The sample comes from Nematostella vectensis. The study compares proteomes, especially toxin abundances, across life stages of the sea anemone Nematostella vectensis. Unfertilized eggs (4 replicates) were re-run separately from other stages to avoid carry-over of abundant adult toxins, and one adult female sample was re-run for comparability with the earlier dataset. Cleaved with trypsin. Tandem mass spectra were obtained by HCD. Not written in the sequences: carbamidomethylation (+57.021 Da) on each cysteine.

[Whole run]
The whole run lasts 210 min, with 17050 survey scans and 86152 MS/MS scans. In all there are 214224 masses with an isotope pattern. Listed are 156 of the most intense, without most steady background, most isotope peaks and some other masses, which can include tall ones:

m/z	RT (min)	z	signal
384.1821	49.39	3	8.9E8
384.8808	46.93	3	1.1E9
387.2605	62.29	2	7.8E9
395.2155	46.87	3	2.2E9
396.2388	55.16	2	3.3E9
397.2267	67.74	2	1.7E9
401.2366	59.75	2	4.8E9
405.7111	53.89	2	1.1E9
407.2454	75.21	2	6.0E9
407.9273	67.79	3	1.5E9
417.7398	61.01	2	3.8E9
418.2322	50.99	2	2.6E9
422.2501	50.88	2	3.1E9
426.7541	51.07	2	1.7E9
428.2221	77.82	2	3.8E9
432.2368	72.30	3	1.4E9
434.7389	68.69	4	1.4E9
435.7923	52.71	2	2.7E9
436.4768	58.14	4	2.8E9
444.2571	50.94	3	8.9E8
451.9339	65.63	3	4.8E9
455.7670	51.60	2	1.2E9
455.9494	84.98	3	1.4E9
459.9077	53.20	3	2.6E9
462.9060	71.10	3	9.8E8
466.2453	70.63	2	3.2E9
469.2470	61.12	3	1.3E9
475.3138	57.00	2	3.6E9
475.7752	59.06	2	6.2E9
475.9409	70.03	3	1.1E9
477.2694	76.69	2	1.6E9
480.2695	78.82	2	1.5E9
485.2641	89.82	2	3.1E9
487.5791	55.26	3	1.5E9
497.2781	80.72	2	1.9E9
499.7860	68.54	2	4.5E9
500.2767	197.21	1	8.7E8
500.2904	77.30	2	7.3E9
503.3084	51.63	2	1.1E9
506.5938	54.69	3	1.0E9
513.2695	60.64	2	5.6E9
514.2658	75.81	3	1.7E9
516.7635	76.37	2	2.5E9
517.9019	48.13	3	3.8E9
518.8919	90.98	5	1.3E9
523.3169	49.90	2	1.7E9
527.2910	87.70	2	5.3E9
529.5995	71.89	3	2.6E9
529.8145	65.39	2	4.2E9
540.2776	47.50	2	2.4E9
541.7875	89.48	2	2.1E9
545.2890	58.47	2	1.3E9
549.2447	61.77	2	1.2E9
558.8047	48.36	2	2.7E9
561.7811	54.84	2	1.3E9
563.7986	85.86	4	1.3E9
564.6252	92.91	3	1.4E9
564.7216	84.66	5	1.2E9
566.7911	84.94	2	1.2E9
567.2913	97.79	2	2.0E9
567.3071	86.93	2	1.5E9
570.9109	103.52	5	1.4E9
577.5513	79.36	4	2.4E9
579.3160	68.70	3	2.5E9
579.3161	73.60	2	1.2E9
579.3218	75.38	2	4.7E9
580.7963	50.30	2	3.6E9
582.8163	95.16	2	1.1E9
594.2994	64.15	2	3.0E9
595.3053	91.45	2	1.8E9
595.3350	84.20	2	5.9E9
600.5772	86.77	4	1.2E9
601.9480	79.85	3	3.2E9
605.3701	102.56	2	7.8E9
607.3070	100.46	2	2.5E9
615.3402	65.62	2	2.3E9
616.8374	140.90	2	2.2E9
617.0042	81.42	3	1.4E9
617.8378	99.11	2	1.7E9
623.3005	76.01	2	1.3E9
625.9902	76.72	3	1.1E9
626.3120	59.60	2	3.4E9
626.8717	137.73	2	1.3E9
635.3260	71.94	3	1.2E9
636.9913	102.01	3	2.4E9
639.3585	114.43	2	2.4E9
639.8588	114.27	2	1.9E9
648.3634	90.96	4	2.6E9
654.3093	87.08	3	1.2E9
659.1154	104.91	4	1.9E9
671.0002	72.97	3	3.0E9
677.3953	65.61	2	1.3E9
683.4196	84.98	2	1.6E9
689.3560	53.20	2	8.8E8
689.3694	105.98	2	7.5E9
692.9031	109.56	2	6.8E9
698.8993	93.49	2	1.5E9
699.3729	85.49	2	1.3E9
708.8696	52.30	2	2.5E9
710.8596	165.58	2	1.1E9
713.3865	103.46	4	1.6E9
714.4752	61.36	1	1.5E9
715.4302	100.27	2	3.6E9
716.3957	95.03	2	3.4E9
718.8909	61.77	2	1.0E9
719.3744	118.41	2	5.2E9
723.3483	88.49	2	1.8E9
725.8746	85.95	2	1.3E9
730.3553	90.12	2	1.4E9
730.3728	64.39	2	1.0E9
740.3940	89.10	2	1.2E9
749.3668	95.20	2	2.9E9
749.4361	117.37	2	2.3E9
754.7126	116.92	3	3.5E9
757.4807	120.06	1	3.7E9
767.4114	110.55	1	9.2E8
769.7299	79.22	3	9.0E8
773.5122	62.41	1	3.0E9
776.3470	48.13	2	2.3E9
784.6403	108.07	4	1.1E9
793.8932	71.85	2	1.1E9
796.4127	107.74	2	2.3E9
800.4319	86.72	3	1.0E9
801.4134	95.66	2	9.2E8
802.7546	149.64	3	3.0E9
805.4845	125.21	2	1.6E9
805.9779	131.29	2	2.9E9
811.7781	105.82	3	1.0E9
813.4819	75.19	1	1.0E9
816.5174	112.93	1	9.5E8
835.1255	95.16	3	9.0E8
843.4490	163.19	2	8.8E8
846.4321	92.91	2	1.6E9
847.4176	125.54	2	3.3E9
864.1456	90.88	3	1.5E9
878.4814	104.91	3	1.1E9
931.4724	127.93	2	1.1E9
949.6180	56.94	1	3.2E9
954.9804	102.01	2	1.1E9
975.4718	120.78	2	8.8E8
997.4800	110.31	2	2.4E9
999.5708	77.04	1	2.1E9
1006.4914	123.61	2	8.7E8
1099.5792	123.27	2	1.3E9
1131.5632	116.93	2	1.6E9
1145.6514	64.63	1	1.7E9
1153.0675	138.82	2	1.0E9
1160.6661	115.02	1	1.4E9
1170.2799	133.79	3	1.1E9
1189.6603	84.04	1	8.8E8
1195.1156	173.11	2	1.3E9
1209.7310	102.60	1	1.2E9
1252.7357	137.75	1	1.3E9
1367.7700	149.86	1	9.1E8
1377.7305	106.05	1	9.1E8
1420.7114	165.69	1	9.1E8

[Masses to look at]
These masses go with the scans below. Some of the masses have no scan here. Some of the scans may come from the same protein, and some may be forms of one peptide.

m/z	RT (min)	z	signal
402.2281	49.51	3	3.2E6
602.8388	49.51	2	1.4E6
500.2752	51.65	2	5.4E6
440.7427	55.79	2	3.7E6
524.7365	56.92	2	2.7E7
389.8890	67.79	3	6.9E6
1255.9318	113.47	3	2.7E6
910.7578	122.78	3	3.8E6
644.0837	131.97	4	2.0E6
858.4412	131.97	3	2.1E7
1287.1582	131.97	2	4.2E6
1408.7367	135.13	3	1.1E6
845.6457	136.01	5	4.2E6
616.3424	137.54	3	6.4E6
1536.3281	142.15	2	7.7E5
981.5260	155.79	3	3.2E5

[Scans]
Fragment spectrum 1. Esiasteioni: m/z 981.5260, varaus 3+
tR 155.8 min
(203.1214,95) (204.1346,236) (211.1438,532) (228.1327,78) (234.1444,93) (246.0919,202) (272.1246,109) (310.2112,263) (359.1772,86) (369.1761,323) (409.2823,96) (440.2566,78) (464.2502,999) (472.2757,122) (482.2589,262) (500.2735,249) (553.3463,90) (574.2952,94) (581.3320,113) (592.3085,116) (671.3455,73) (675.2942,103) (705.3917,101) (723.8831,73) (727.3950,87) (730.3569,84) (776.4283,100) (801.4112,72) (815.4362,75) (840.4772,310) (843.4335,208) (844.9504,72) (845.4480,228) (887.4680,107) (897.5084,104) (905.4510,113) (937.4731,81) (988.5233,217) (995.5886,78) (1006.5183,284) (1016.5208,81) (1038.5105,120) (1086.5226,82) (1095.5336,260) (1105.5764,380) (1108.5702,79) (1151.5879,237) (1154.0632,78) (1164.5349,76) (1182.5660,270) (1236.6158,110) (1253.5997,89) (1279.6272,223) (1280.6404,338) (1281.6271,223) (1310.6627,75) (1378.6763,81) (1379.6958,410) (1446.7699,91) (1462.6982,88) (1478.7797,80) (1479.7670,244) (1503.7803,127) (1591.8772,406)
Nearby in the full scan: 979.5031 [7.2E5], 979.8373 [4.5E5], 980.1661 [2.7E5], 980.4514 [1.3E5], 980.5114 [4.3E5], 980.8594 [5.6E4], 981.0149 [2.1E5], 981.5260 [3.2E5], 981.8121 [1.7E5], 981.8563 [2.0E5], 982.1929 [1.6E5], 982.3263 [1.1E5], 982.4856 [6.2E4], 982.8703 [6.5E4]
Ions assigned: 204.1346 = y2, 211.1438 = internal PL, 228.1327 = internal IN, 464.2502 = y4, 472.2757 = a5, 482.2589 = b5-H2O, 500.2735 = b5, 592.3085 = y5, 671.3455 = internal PLMVTE, 705.3917 = y6, 723.8831 = y13++, 727.3950 = b7, 776.4283 = y7, 840.4772 = b8, 887.4680 = y8-H2O, 897.5084 = b9, 988.5233 = y9-H2O, 1006.5183 = y9, 1105.5764 = y10, 1108.5702 = y22++, 1236.6158 = y11, 1379.6958 = y27++, 1446.7699 = y13, 1478.7797 = b16-H2O, 1479.7670 = b16-NH3, 1503.7803 = y14
Top candidate: AITDVINIGIGGSDLGPLMVTEALQPYGK (high, 99%)

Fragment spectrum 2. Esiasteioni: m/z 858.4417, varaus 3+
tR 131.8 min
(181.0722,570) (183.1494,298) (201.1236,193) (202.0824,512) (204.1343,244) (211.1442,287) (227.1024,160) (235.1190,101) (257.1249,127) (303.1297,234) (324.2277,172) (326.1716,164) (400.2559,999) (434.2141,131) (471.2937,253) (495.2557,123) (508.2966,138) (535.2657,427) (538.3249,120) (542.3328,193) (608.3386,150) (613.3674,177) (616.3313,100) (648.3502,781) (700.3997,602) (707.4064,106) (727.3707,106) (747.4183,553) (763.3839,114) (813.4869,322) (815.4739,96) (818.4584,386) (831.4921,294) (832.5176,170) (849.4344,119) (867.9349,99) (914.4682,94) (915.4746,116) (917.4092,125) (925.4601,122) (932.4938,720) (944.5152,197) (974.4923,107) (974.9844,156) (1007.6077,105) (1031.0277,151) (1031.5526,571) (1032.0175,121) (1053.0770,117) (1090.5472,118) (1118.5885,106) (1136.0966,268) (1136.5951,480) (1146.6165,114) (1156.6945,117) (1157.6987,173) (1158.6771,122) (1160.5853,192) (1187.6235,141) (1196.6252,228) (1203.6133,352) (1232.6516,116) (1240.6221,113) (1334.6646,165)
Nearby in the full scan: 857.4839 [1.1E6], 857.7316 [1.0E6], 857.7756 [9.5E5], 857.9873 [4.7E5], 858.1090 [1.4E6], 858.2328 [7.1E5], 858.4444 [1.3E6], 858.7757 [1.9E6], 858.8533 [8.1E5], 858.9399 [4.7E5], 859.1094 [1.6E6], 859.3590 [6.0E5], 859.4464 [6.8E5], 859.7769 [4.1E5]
Ions assigned: 202.0824 = b2, 303.1297 = b3, 324.2277 = internal PIL, 434.2141 = y3, 495.2557 = b5-H2O, 535.2657 = y4, 538.3249 = internal PILVD, 608.3386 = b6-H2O, 648.3502 = y5, 707.4064 = b7-H2O, 747.4183 = y6, 818.4584 = y7, 915.4746 = y8-NH3, 932.4938 = y8, 974.4923 = y18++, 1031.0277 = y19++, 1136.0966 = y21++, 1136.5951 = y21++ 13C, 1203.6133 = y11, 1334.6646 = y12
Top candidate: SNTPILVDGKDVMGDVNAVLTQMR (high, 99%)

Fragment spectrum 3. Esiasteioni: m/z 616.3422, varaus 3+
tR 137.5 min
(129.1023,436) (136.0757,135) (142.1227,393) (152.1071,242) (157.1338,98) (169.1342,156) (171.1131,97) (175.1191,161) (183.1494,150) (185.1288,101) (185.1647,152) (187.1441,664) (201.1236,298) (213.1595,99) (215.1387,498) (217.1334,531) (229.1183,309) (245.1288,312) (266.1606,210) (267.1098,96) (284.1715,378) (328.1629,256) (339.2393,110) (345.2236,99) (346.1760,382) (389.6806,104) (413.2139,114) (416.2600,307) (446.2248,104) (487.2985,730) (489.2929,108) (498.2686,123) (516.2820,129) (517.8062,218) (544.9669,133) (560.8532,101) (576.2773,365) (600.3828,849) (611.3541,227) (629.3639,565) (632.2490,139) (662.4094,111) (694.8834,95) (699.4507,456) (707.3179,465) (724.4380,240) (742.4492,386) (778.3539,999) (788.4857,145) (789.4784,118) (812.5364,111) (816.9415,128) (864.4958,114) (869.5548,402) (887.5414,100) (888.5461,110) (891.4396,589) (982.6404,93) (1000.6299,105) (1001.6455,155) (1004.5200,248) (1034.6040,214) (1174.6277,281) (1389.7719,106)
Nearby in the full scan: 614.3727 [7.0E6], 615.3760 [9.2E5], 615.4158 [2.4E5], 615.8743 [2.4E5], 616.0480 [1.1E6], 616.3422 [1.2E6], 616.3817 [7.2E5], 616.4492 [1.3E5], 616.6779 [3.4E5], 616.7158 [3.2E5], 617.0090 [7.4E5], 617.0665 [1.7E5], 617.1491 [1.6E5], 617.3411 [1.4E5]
Ions assigned: 129.1023 = y1-H2O, 136.0757 = imm(Y), 187.1441 = a2, 215.1387 = b2, 266.1606 = y2-H2O, 284.1715 = y2, 328.1629 = internal TPF-H2O, 346.1760 = internal TPF, 389.6806 = y6++, 413.2139 = y3, 446.2248 = y7++, 516.2820 = internal PFTLG, 544.9669 = y14+++, 576.2773 = y4, 629.3639 = internal PFTLGL, 694.8834 = y12++, 707.3179 = y5, 778.3539 = y6, 816.9415 = y14++, 891.4396 = y7, 1004.5200 = y8, 1174.6277 = y10
Top candidate: LTPFTLGLLIAMYEHK (high, 99%)

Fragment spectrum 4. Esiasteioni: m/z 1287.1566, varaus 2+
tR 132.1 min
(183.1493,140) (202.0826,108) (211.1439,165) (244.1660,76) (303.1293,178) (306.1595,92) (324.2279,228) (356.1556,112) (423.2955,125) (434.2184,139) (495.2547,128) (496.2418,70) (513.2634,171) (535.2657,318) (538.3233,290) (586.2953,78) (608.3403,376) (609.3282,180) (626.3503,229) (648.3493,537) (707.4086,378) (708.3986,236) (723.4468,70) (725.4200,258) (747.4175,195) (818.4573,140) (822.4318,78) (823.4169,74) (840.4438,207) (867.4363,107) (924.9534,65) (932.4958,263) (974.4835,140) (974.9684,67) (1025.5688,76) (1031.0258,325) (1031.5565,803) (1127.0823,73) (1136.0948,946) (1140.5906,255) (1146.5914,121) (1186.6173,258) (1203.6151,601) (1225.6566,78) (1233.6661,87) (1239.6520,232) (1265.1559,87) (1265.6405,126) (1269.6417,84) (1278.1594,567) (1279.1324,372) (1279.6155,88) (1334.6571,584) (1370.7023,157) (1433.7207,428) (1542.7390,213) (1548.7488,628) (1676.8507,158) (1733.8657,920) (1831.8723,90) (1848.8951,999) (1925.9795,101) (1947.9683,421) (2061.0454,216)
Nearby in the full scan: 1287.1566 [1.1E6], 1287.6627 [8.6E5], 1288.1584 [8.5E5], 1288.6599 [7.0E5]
Same neutral mass as scan 2, at another charge and at about the same time. Recurring here: that scan's y6, y7, y8, y11, y12, y18++, y19++ and y21++.
Ions assigned: 183.1493 = internal PI-CO, 202.0826 = b2, 211.1439 = internal PI, 303.1293 = b3, 306.1595 = y2, 324.2279 = internal PIL, 423.2955 = internal PILV, 434.2184 = y3, 495.2547 = b5-H2O, 496.2418 = b5-NH3, 513.2634 = b5, 535.2657 = y4, 538.3233 = internal PILVD, 608.3403 = b6-H2O, 609.3282 = b6-NH3, 626.3503 = b6, 648.3493 = y5, 707.4086 = b7-H2O, 708.3986 = b7-NH3, 725.4200 = b7, 747.4175 = y6, 818.4573 = y7, 822.4318 = b8-H2O, 823.4169 = b8-NH3, 840.4438 = b8, 867.4363 = y16++, 924.9534 = y17++, 932.4958 = y8, 974.4835 = y18++, 1025.5688 = b10, 1031.0258 = y19++, 1031.5565 = y9, 1127.0823 = y21-H2O++, 1136.0948 = y21++, 1140.5906 = b11, 1146.5914 = y10, 1186.6173 = y22++, 1203.6151 = y11, 1239.6520 = b12, 1278.1594 = precursor-H2O++, 1334.6571 = y12, 1370.7023 = b13, 1433.7207 = y13, 1542.7390 = b15, 1548.7488 = y14, 1676.8507 = y15, 1733.8657 = y16, 1831.8723 = y17-NH3, 1848.8951 = y17, 1925.9795 = b19, 1947.9683 = y18, 2061.0454 = y19
Top candidate: SNTPILVDGKDVMGDVNAVLTQMR (high, 99%)

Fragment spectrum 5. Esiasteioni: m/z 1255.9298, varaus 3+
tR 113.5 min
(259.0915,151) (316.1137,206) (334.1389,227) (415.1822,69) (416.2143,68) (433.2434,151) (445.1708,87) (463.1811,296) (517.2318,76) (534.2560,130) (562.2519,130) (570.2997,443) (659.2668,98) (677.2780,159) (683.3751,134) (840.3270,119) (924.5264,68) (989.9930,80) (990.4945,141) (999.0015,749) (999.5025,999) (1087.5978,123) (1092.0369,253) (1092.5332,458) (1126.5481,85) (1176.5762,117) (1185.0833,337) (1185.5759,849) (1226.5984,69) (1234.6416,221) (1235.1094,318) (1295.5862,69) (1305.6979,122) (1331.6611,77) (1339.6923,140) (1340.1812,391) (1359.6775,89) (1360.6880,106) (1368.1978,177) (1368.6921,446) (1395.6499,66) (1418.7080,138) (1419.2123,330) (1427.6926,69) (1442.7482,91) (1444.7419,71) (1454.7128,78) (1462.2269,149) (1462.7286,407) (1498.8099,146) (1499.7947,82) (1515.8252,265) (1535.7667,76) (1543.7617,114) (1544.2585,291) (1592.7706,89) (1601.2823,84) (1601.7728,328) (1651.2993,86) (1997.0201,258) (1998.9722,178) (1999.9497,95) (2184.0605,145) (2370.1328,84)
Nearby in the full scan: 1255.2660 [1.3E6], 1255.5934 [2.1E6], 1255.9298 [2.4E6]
Ions assigned: 259.0915 = internal EE, 316.1137 = internal GEE, 334.1389 = b3, 415.1822 = internal GEEV, 416.2143 = y4-NH3, 433.2434 = y4, 445.1708 = b4-H2O, 463.1811 = b4, 534.2560 = a5, 562.2519 = b5, 570.2997 = y5, 659.2668 = b6-H2O, 677.2780 = b6, 683.3751 = y6, 924.5264 = y8, 990.4945 = y18-H2O++, 999.5025 = y18++, 1087.5978 = y9, 1092.5332 = y20++, 1176.5762 = y21-H2O++, 1185.5759 = y21++, 1226.5984 = y22-NH3++, 1234.6416 = y10, 1235.1094 = y22++, 1295.5862 = b12, 1305.6979 = y11, 1331.6611 = y24-NH3++, 1340.1812 = y24++, 1359.6775 = y25-H2O++, 1368.6921 = y25++, 1419.2123 = y26++, 1442.7482 = y12, 1462.7286 = y27++, 1535.7667 = y28-NH3++, 1544.2585 = y28++, 1592.7706 = y29-H2O++, 1601.7728 = y29++, 1651.2993 = y30++, 2184.0605 = y20, 2370.1328 = y21
Top candidate: FGEEVDYSTGPIVWGEPGTN(+0.98)GQHAFYQLIHQGTK picked at isotope +2 (fairly high, 85%) / FGEEVDYSTGPIVWGEPGTNGQ(+0.98)HAFYQLIHQGTK picked at isotope +2 (very low, 5%)

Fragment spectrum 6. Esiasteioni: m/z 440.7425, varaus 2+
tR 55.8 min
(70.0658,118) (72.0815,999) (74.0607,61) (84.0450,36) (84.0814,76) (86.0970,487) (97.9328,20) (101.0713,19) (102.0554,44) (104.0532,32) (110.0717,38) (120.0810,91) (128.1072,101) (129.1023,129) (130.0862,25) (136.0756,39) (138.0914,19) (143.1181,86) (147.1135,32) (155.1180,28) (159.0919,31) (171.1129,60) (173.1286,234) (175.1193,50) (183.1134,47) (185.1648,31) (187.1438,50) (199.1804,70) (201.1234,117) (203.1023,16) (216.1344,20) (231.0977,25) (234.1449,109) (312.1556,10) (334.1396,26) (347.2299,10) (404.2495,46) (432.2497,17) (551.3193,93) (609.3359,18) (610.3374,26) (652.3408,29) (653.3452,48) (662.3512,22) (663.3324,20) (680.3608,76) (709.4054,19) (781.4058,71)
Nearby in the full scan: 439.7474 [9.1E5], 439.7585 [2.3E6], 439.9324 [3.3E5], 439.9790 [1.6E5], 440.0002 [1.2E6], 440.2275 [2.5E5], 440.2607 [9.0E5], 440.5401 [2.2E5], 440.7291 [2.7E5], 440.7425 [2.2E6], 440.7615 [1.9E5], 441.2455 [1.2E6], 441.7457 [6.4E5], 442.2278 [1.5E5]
Ions assigned: 72.0815 = imm(V), 74.0607 = imm(T), 84.0450 = imm(E-H2O), 84.0814 = imm(K-NH3), 86.0970 = imm(L/I), 102.0554 = imm(E), 120.0810 = imm(F), 129.1023 = y1-H2O, 130.0862 = y1-NH3, 143.1181 = internal GI-CO, 147.1135 = y1, 171.1129 = internal GI, 173.1286 = a2, 183.1134 = b2-H2O, 201.1234 = b2, 203.1023 = internal TE-CO, 216.1344 = y2-H2O, 231.0977 = internal TE, 234.1449 = y2, 312.1556 = b3-H2O, 334.1396 = internal EFG, 347.2299 = y3, 404.2495 = y4, 551.3193 = y5, 662.3512 = y6-H2O, 663.3324 = y6-NH3, 680.3608 = y6, 781.4058 = y7
Top candidate: VTEFGISK (high, 99%)

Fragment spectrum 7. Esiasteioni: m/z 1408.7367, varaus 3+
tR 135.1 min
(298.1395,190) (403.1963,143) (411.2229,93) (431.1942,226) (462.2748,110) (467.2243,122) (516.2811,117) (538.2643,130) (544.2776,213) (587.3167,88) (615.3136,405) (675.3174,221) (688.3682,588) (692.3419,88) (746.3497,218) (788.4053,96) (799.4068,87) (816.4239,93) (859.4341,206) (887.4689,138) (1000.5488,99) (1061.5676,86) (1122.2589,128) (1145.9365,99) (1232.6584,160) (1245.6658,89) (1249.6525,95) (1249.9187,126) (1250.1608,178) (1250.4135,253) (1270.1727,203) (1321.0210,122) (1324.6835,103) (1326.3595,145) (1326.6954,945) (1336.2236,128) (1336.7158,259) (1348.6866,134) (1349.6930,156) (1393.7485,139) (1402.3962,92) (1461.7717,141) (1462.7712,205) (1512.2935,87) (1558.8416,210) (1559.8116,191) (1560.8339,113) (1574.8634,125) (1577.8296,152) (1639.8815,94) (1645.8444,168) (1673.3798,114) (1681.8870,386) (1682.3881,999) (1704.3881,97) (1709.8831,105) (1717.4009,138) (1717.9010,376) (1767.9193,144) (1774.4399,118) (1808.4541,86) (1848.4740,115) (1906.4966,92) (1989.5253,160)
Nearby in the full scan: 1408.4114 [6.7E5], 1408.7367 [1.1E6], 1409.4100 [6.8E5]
Ions assigned: 298.1395 = internal PEA, 411.2229 = internal APIE, 431.1942 = internal PADF, 462.2748 = y4, 544.2776 = internal PADFL, 615.3136 = internal PADFLA, 675.3174 = b6, 688.3682 = y6, 788.4053 = b7, 799.4068 = y7-NH3, 816.4239 = y7, 859.4341 = b8, 887.4689 = y8, 1000.5488 = y9, 1324.6835 = b24++, 1326.6954 = y36+++, 1336.7158 = y24++, 1348.6866 = y12, 1349.6930 = y12 13C, 1393.7485 = y25++, 1402.3962 = precursor-NH3+++, 1461.7717 = y13, 1462.7712 = y13 13C, 1574.8634 = y14, 1673.3798 = y30-H2O++, 1682.3881 = y30++, 1717.9010 = y31++, 1767.9193 = b32++, 1774.4399 = y32++, 1989.5253 = y36++
Top candidate: MIPADFLAPIETHNPISN(+0.98)GLHHQILLSNFLAQPEALMK picked at isotope +2 (medium, 70%) / MIPADFLAPIETHN(+0.98)PISNGLHHQILLSNFLAQPEALMK picked at isotope +2 (very low, 15%) / none of these (very low, 15%)

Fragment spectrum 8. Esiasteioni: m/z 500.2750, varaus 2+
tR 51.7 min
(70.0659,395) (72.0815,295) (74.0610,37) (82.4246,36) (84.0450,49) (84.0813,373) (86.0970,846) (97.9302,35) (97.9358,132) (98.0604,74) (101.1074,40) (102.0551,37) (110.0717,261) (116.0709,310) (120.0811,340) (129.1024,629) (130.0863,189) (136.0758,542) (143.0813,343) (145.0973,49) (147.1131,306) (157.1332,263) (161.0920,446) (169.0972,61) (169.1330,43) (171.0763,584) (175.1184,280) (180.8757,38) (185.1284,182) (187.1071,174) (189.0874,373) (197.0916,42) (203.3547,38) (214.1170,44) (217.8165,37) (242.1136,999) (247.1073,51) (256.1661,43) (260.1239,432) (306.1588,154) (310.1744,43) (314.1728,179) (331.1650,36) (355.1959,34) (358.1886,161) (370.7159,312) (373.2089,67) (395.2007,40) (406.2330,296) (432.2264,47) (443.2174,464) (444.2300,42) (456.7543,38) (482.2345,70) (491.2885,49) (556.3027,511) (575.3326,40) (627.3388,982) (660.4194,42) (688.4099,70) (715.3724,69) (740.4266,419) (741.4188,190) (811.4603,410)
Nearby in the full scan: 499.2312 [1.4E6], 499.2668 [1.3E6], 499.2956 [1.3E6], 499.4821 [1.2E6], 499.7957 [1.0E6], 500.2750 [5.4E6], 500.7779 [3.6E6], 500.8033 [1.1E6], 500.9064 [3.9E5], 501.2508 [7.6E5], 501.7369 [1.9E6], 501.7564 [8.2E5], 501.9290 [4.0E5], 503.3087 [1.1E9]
Ions assigned: 74.0610 = imm(T), 86.0970 = imm(L/I), 110.0717 = imm(H), 157.1332 = internal AL-CO, 161.0920 = a2, 171.0763 = b2-H2O, 175.1184 = y1, 185.1284 = internal AL, 189.0874 = b2, 242.1136 = b3-H2O, 256.1661 = internal ALA, 260.1239 = b3, 306.1588 = y2, 314.1728 = y5++, 355.1959 = b4-H2O, 370.7159 = y6++, 373.2089 = b4, 406.2330 = y7++, 443.2174 = y3, 456.7543 = y8++, 556.3027 = y4, 627.3388 = y5, 740.4266 = y6, 811.4603 = y7
Top candidate: STALALHMR (high, 99%)

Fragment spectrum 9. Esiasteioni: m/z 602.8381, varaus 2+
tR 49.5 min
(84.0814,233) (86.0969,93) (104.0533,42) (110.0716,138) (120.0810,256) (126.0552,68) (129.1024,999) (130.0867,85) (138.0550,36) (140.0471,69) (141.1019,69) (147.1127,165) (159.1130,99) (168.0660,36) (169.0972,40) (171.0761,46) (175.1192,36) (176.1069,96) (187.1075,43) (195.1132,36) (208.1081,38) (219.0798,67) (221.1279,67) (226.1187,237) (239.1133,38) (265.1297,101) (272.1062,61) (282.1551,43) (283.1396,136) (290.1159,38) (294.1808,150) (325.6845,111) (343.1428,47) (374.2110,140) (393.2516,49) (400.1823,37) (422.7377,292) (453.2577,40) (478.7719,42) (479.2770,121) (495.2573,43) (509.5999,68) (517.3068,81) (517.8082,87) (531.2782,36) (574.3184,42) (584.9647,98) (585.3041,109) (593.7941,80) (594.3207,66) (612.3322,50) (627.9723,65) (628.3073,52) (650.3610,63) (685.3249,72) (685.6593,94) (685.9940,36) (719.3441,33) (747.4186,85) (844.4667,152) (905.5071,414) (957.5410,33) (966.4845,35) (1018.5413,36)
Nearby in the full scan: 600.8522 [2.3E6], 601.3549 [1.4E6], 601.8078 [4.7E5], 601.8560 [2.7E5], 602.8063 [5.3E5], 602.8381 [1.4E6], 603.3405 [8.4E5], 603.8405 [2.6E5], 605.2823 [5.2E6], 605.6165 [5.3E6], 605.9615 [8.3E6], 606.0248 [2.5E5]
Ions assigned: 84.0814 = imm(K-NH3), 86.0969 = imm(L/I), 120.0810 = imm(F), 129.1024 = y1-H2O, 130.0867 = y1-NH3, 147.1127 = y1, 282.1551 = b3-H2O, 283.1396 = b3-NH3, 294.1808 = y2, 393.2516 = y3, 400.1823 = internal PTNS, 453.2577 = y8++, 517.3068 = y9++, 517.8082 = y9++ 13C, 594.3207 = precursor-NH3++, 612.3322 = internal PTNSIV, 905.5071 = y8
Top candidate: GNKPTNSIVFK (high, 99%)

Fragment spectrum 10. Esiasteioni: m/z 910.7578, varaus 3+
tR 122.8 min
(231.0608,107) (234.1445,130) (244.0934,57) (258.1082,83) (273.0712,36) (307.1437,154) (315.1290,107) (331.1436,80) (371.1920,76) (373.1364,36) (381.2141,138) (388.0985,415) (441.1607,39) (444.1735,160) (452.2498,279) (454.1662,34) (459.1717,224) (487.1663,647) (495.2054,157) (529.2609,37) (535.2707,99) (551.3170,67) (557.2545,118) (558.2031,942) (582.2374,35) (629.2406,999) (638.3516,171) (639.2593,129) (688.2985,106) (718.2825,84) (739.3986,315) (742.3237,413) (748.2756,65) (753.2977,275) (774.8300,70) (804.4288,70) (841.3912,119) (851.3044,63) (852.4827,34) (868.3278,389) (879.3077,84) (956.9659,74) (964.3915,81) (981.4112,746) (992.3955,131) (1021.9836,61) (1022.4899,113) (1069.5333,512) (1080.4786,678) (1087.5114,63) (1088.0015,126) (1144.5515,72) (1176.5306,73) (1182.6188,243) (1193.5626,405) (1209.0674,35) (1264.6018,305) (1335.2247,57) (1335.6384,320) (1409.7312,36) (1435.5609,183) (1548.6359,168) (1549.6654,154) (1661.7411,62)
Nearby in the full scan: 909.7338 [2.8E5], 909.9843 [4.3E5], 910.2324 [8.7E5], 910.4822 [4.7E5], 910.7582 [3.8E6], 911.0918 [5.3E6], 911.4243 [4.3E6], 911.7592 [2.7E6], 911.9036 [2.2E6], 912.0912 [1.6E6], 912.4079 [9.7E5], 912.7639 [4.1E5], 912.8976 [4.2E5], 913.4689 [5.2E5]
Ions assigned: 234.1445 = y2, 315.1290 = b3, 331.1436 = internal ICG, 371.1920 = internal QEL, 373.1364 = internal DQE, 381.2141 = y3, 444.1735 = b4, 452.2498 = y4, 454.1662 = internal SHDN, 529.2609 = a5, 535.2707 = y10++, 551.3170 = y5, 557.2545 = b5, 638.3516 = y6, 688.2985 = b6, 718.2825 = b12++, 739.3986 = y7, 774.8300 = b13++, 852.4827 = y8, 964.3915 = b8-H2O, 1021.9836 = y18++, 1022.4899 = y18++ 13C, 1069.5333 = y10, 1087.5114 = y19++, 1182.6188 = y11, 1409.7312 = y13, 1435.5609 = b12, 1548.6359 = b13, 1661.7411 = b14
Top candidate: ADQELMMYSHDNIICGITSVAFSK (high, 99%)

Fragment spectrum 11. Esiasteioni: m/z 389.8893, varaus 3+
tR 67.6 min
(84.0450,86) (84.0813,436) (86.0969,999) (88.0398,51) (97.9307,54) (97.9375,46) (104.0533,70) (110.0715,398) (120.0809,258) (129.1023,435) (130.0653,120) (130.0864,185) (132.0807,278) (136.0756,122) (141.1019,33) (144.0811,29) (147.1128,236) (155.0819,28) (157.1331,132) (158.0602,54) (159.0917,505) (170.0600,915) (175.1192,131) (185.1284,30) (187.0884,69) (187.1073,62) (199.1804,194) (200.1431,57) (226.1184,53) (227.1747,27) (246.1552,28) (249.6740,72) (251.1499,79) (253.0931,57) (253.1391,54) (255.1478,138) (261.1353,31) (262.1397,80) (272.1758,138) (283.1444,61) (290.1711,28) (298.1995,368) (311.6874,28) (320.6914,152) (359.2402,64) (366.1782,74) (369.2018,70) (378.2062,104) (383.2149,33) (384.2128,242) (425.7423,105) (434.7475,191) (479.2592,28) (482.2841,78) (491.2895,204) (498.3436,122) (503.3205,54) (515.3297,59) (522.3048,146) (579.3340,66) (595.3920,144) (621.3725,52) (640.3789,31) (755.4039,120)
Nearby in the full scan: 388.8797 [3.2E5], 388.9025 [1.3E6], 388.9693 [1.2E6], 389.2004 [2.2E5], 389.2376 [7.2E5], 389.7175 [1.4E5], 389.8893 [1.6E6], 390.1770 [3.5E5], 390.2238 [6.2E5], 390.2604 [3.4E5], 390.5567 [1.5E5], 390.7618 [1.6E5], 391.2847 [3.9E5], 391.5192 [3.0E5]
Ions assigned: 84.0813 = imm(K-NH3), 86.0969 = imm(L/I), 88.0398 = imm(D), 110.0715 = imm(H), 129.1023 = y1-H2O, 130.0864 = y1-NH3, 147.1128 = y1, 159.0917 = imm(W), 187.1073 = y3-NH3++, 199.1804 = internal LL-CO, 227.1747 = internal LL, 251.1499 = internal HL, 253.0931 = internal DH, 262.1397 = y2, 272.1758 = a2, 311.6874 = y5-H2O++, 320.6914 = y5++, 366.1782 = internal LDH, 369.2018 = y6-H2O++, 378.2062 = y6++, 384.2128 = precursor-NH3+++, 425.7423 = y7-H2O++, 434.7475 = y7++, 479.2592 = internal LLDH, 482.2841 = y8-H2O++, 491.2895 = y8++, 503.3205 = y4, 640.3789 = y5, 755.4039 = y6
Top candidate: WLLDHLKDK (high, 99%)

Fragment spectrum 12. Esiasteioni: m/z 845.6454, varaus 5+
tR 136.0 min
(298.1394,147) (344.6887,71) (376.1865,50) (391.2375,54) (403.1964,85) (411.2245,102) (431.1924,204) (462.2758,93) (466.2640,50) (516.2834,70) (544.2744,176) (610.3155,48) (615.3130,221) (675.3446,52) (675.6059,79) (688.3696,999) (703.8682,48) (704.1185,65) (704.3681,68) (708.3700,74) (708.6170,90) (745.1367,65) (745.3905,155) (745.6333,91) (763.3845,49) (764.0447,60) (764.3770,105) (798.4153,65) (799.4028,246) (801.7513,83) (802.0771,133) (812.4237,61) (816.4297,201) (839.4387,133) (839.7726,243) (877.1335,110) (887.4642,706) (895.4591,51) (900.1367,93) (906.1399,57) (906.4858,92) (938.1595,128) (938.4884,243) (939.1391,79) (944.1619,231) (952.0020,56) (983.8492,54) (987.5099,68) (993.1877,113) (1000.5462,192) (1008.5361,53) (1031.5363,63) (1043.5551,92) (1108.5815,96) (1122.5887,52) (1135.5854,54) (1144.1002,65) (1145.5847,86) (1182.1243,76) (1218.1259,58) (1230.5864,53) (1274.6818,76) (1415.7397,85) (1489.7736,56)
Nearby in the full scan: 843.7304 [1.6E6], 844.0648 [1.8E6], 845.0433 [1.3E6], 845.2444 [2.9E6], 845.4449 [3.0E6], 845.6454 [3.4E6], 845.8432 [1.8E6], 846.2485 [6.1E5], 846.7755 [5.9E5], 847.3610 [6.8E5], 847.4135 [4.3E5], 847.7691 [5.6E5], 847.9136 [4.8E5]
Ions assigned: 298.1394 = internal PEA, 344.6887 = y6++, 376.1865 = internal DFL, 391.2375 = y3, 411.2245 = internal APIE, 431.1924 = internal PADF, 462.2758 = y4, 544.2744 = internal PADFL, 615.3130 = internal PADFLA, 688.3696 = y6, 798.4153 = y7-H2O, 799.4028 = y7-NH3, 816.4297 = y7, 887.4642 = y8, 938.4884 = b9-H2O, 1000.5462 = y9
Top candidate: MIPADFLAPIETHNPISN(+0.98)GLHHQILLSNFLAQPEALMK picked at isotope +2 (very low, 25%) / MIPADFLAPIETHNPISNGLHHQILLSNFLAQPEALMK picked at isotope +3 (very low, 20%) / MIPADFLAPIETHNPISNGLHHQILLSN(+0.98)FLAQPEALMK picked at isotope +2 (very low, 10%) / MIPADFLAPIETHN(+0.98)PISNGLHHQILLSNFLAQPEALMK picked at isotope +2 (very low, 5%) / none of these (low, 40%)
The extra dalton could be deamidation or an isotope peak.

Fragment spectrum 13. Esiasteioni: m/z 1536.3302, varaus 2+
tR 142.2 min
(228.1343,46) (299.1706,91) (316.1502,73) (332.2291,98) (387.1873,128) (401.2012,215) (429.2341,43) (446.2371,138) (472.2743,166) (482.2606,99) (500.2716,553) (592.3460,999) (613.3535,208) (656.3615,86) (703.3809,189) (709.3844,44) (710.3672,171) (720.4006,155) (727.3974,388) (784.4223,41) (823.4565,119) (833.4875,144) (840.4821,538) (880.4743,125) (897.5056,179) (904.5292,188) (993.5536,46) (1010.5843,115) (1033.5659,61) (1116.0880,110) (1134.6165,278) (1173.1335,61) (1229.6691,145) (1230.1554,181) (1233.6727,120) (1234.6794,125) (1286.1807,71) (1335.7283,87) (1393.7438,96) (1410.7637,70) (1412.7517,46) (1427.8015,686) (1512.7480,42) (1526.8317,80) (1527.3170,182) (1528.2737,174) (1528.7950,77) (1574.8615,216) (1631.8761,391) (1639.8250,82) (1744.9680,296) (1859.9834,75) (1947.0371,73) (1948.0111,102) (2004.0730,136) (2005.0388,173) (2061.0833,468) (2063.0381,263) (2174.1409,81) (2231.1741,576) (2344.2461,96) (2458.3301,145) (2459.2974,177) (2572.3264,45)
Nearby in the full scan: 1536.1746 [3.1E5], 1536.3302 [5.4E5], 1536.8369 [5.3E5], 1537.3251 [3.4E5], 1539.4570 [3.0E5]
Ions assigned: 228.1343 = internal IN, 316.1502 = internal TDV, 332.2291 = y3, 401.2012 = b4, 429.2341 = internal ITDV, 446.2371 = internal PYGK, 472.2743 = a5, 482.2606 = b5-H2O, 500.2716 = b5, 592.3460 = y5, 613.3535 = b6, 703.3809 = y6-NH3, 709.3844 = b7-H2O, 710.3672 = b7-NH3, 720.4006 = y6, 727.3974 = b7, 823.4565 = b8-NH3, 833.4875 = y7, 840.4821 = b8, 880.4743 = b9-NH3, 897.5056 = b9, 904.5292 = y8, 993.5536 = b10-NH3, 1010.5843 = b10, 1033.5659 = y9, 1116.0880 = y22++, 1134.6165 = y10, 1229.6691 = y24++, 1233.6727 = y11, 1234.6794 = y11 13C, 1286.1807 = y25++, 1335.7283 = y26++, 1526.8317 = precursor-H2O++, 1527.3170 = precursor-NH3++, 1574.8615 = y14, 1631.8761 = y15, 1744.9680 = y16, 1859.9834 = y17, 1947.0371 = y18, 2004.0730 = y19, 2061.0833 = y20, 2174.1409 = y21, 2231.1741 = y22, 2344.2461 = y23, 2458.3301 = y24
Top candidate: AITDVINIGIGGSDLGPLMVTEALQPYGKK picked at isotope +1 (high, 99%)

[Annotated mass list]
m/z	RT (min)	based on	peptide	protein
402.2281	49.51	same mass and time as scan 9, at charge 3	GNKPTNSIVFK	Glucose-6-phosphate isomerase (A7SGU1)
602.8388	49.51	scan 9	GNKPTNSIVFK	Glucose-6-phosphate isomerase (A7SGU1)
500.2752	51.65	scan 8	STALALHMR	Glucose-6-phosphate isomerase (A7SGU1)
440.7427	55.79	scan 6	VTEFGISK	Glucose-6-phosphate isomerase (A7SGU1)
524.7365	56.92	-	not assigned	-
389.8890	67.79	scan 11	WLLDHLKDK	Glucose-6-phosphate isomerase (A7SGU1)
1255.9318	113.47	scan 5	FGEEVDYSTGPIVWGEPGTN(+0.98)GQHAFYQLIHQGTK picked at isotope +2	Glucose-6-phosphate isomerase (A7SGU1)
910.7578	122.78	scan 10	ADQELMMYSHDNIICGITSVAFSK	Uncharacterized protein (A7S5Z1)
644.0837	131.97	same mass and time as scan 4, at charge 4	SNTPILVDGKDVMGDVNAVLTQMR	Glucose-6-phosphate isomerase (A7SGU1)
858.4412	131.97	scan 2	SNTPILVDGKDVMGDVNAVLTQMR	Glucose-6-phosphate isomerase (A7SGU1)
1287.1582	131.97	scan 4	SNTPILVDGKDVMGDVNAVLTQMR	Glucose-6-phosphate isomerase (A7SGU1)
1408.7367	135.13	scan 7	MIPADFLAPIETHNPISN(+0.98)GLHHQILLSNFLAQPEALMK picked at isotope +2 (uncertain)	Glucose-6-phosphate isomerase (A7SGU1)
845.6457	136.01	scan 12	MIPADFLAPIETHNPISN(+0.98)GLHHQILLSNFLAQPEALMK picked at isotope +2 (only a guess)	Glucose-6-phosphate isomerase (A7SGU1), if the peptide is right
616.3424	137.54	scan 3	LTPFTLGLLIAMYEHK	Glucose-6-phosphate isomerase (A7SGU1)
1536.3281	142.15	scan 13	AITDVINIGIGGSDLGPLMVTEALQPYGKK picked at isotope +1	Glucose-6-phosphate isomerase (A7SGU1)
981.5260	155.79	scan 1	AITDVINIGIGGSDLGPLMVTEALQPYGK	Glucose-6-phosphate isomerase (A7SGU1)

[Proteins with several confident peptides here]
- Scans 1, 2, 3, 4, 5, 6, 7, 8, 9, 11 and 13: 10 peptides of Glucose-6-phosphate isomerase (NEMVEDRAFT_v1g189712, A7SGU1). These scans cover residues 19-27, 107-130, 148-177, 228-236, 253-260, 369-440, 472-482 and 484-499 of its 557 residues. Scan 12 may belong here too.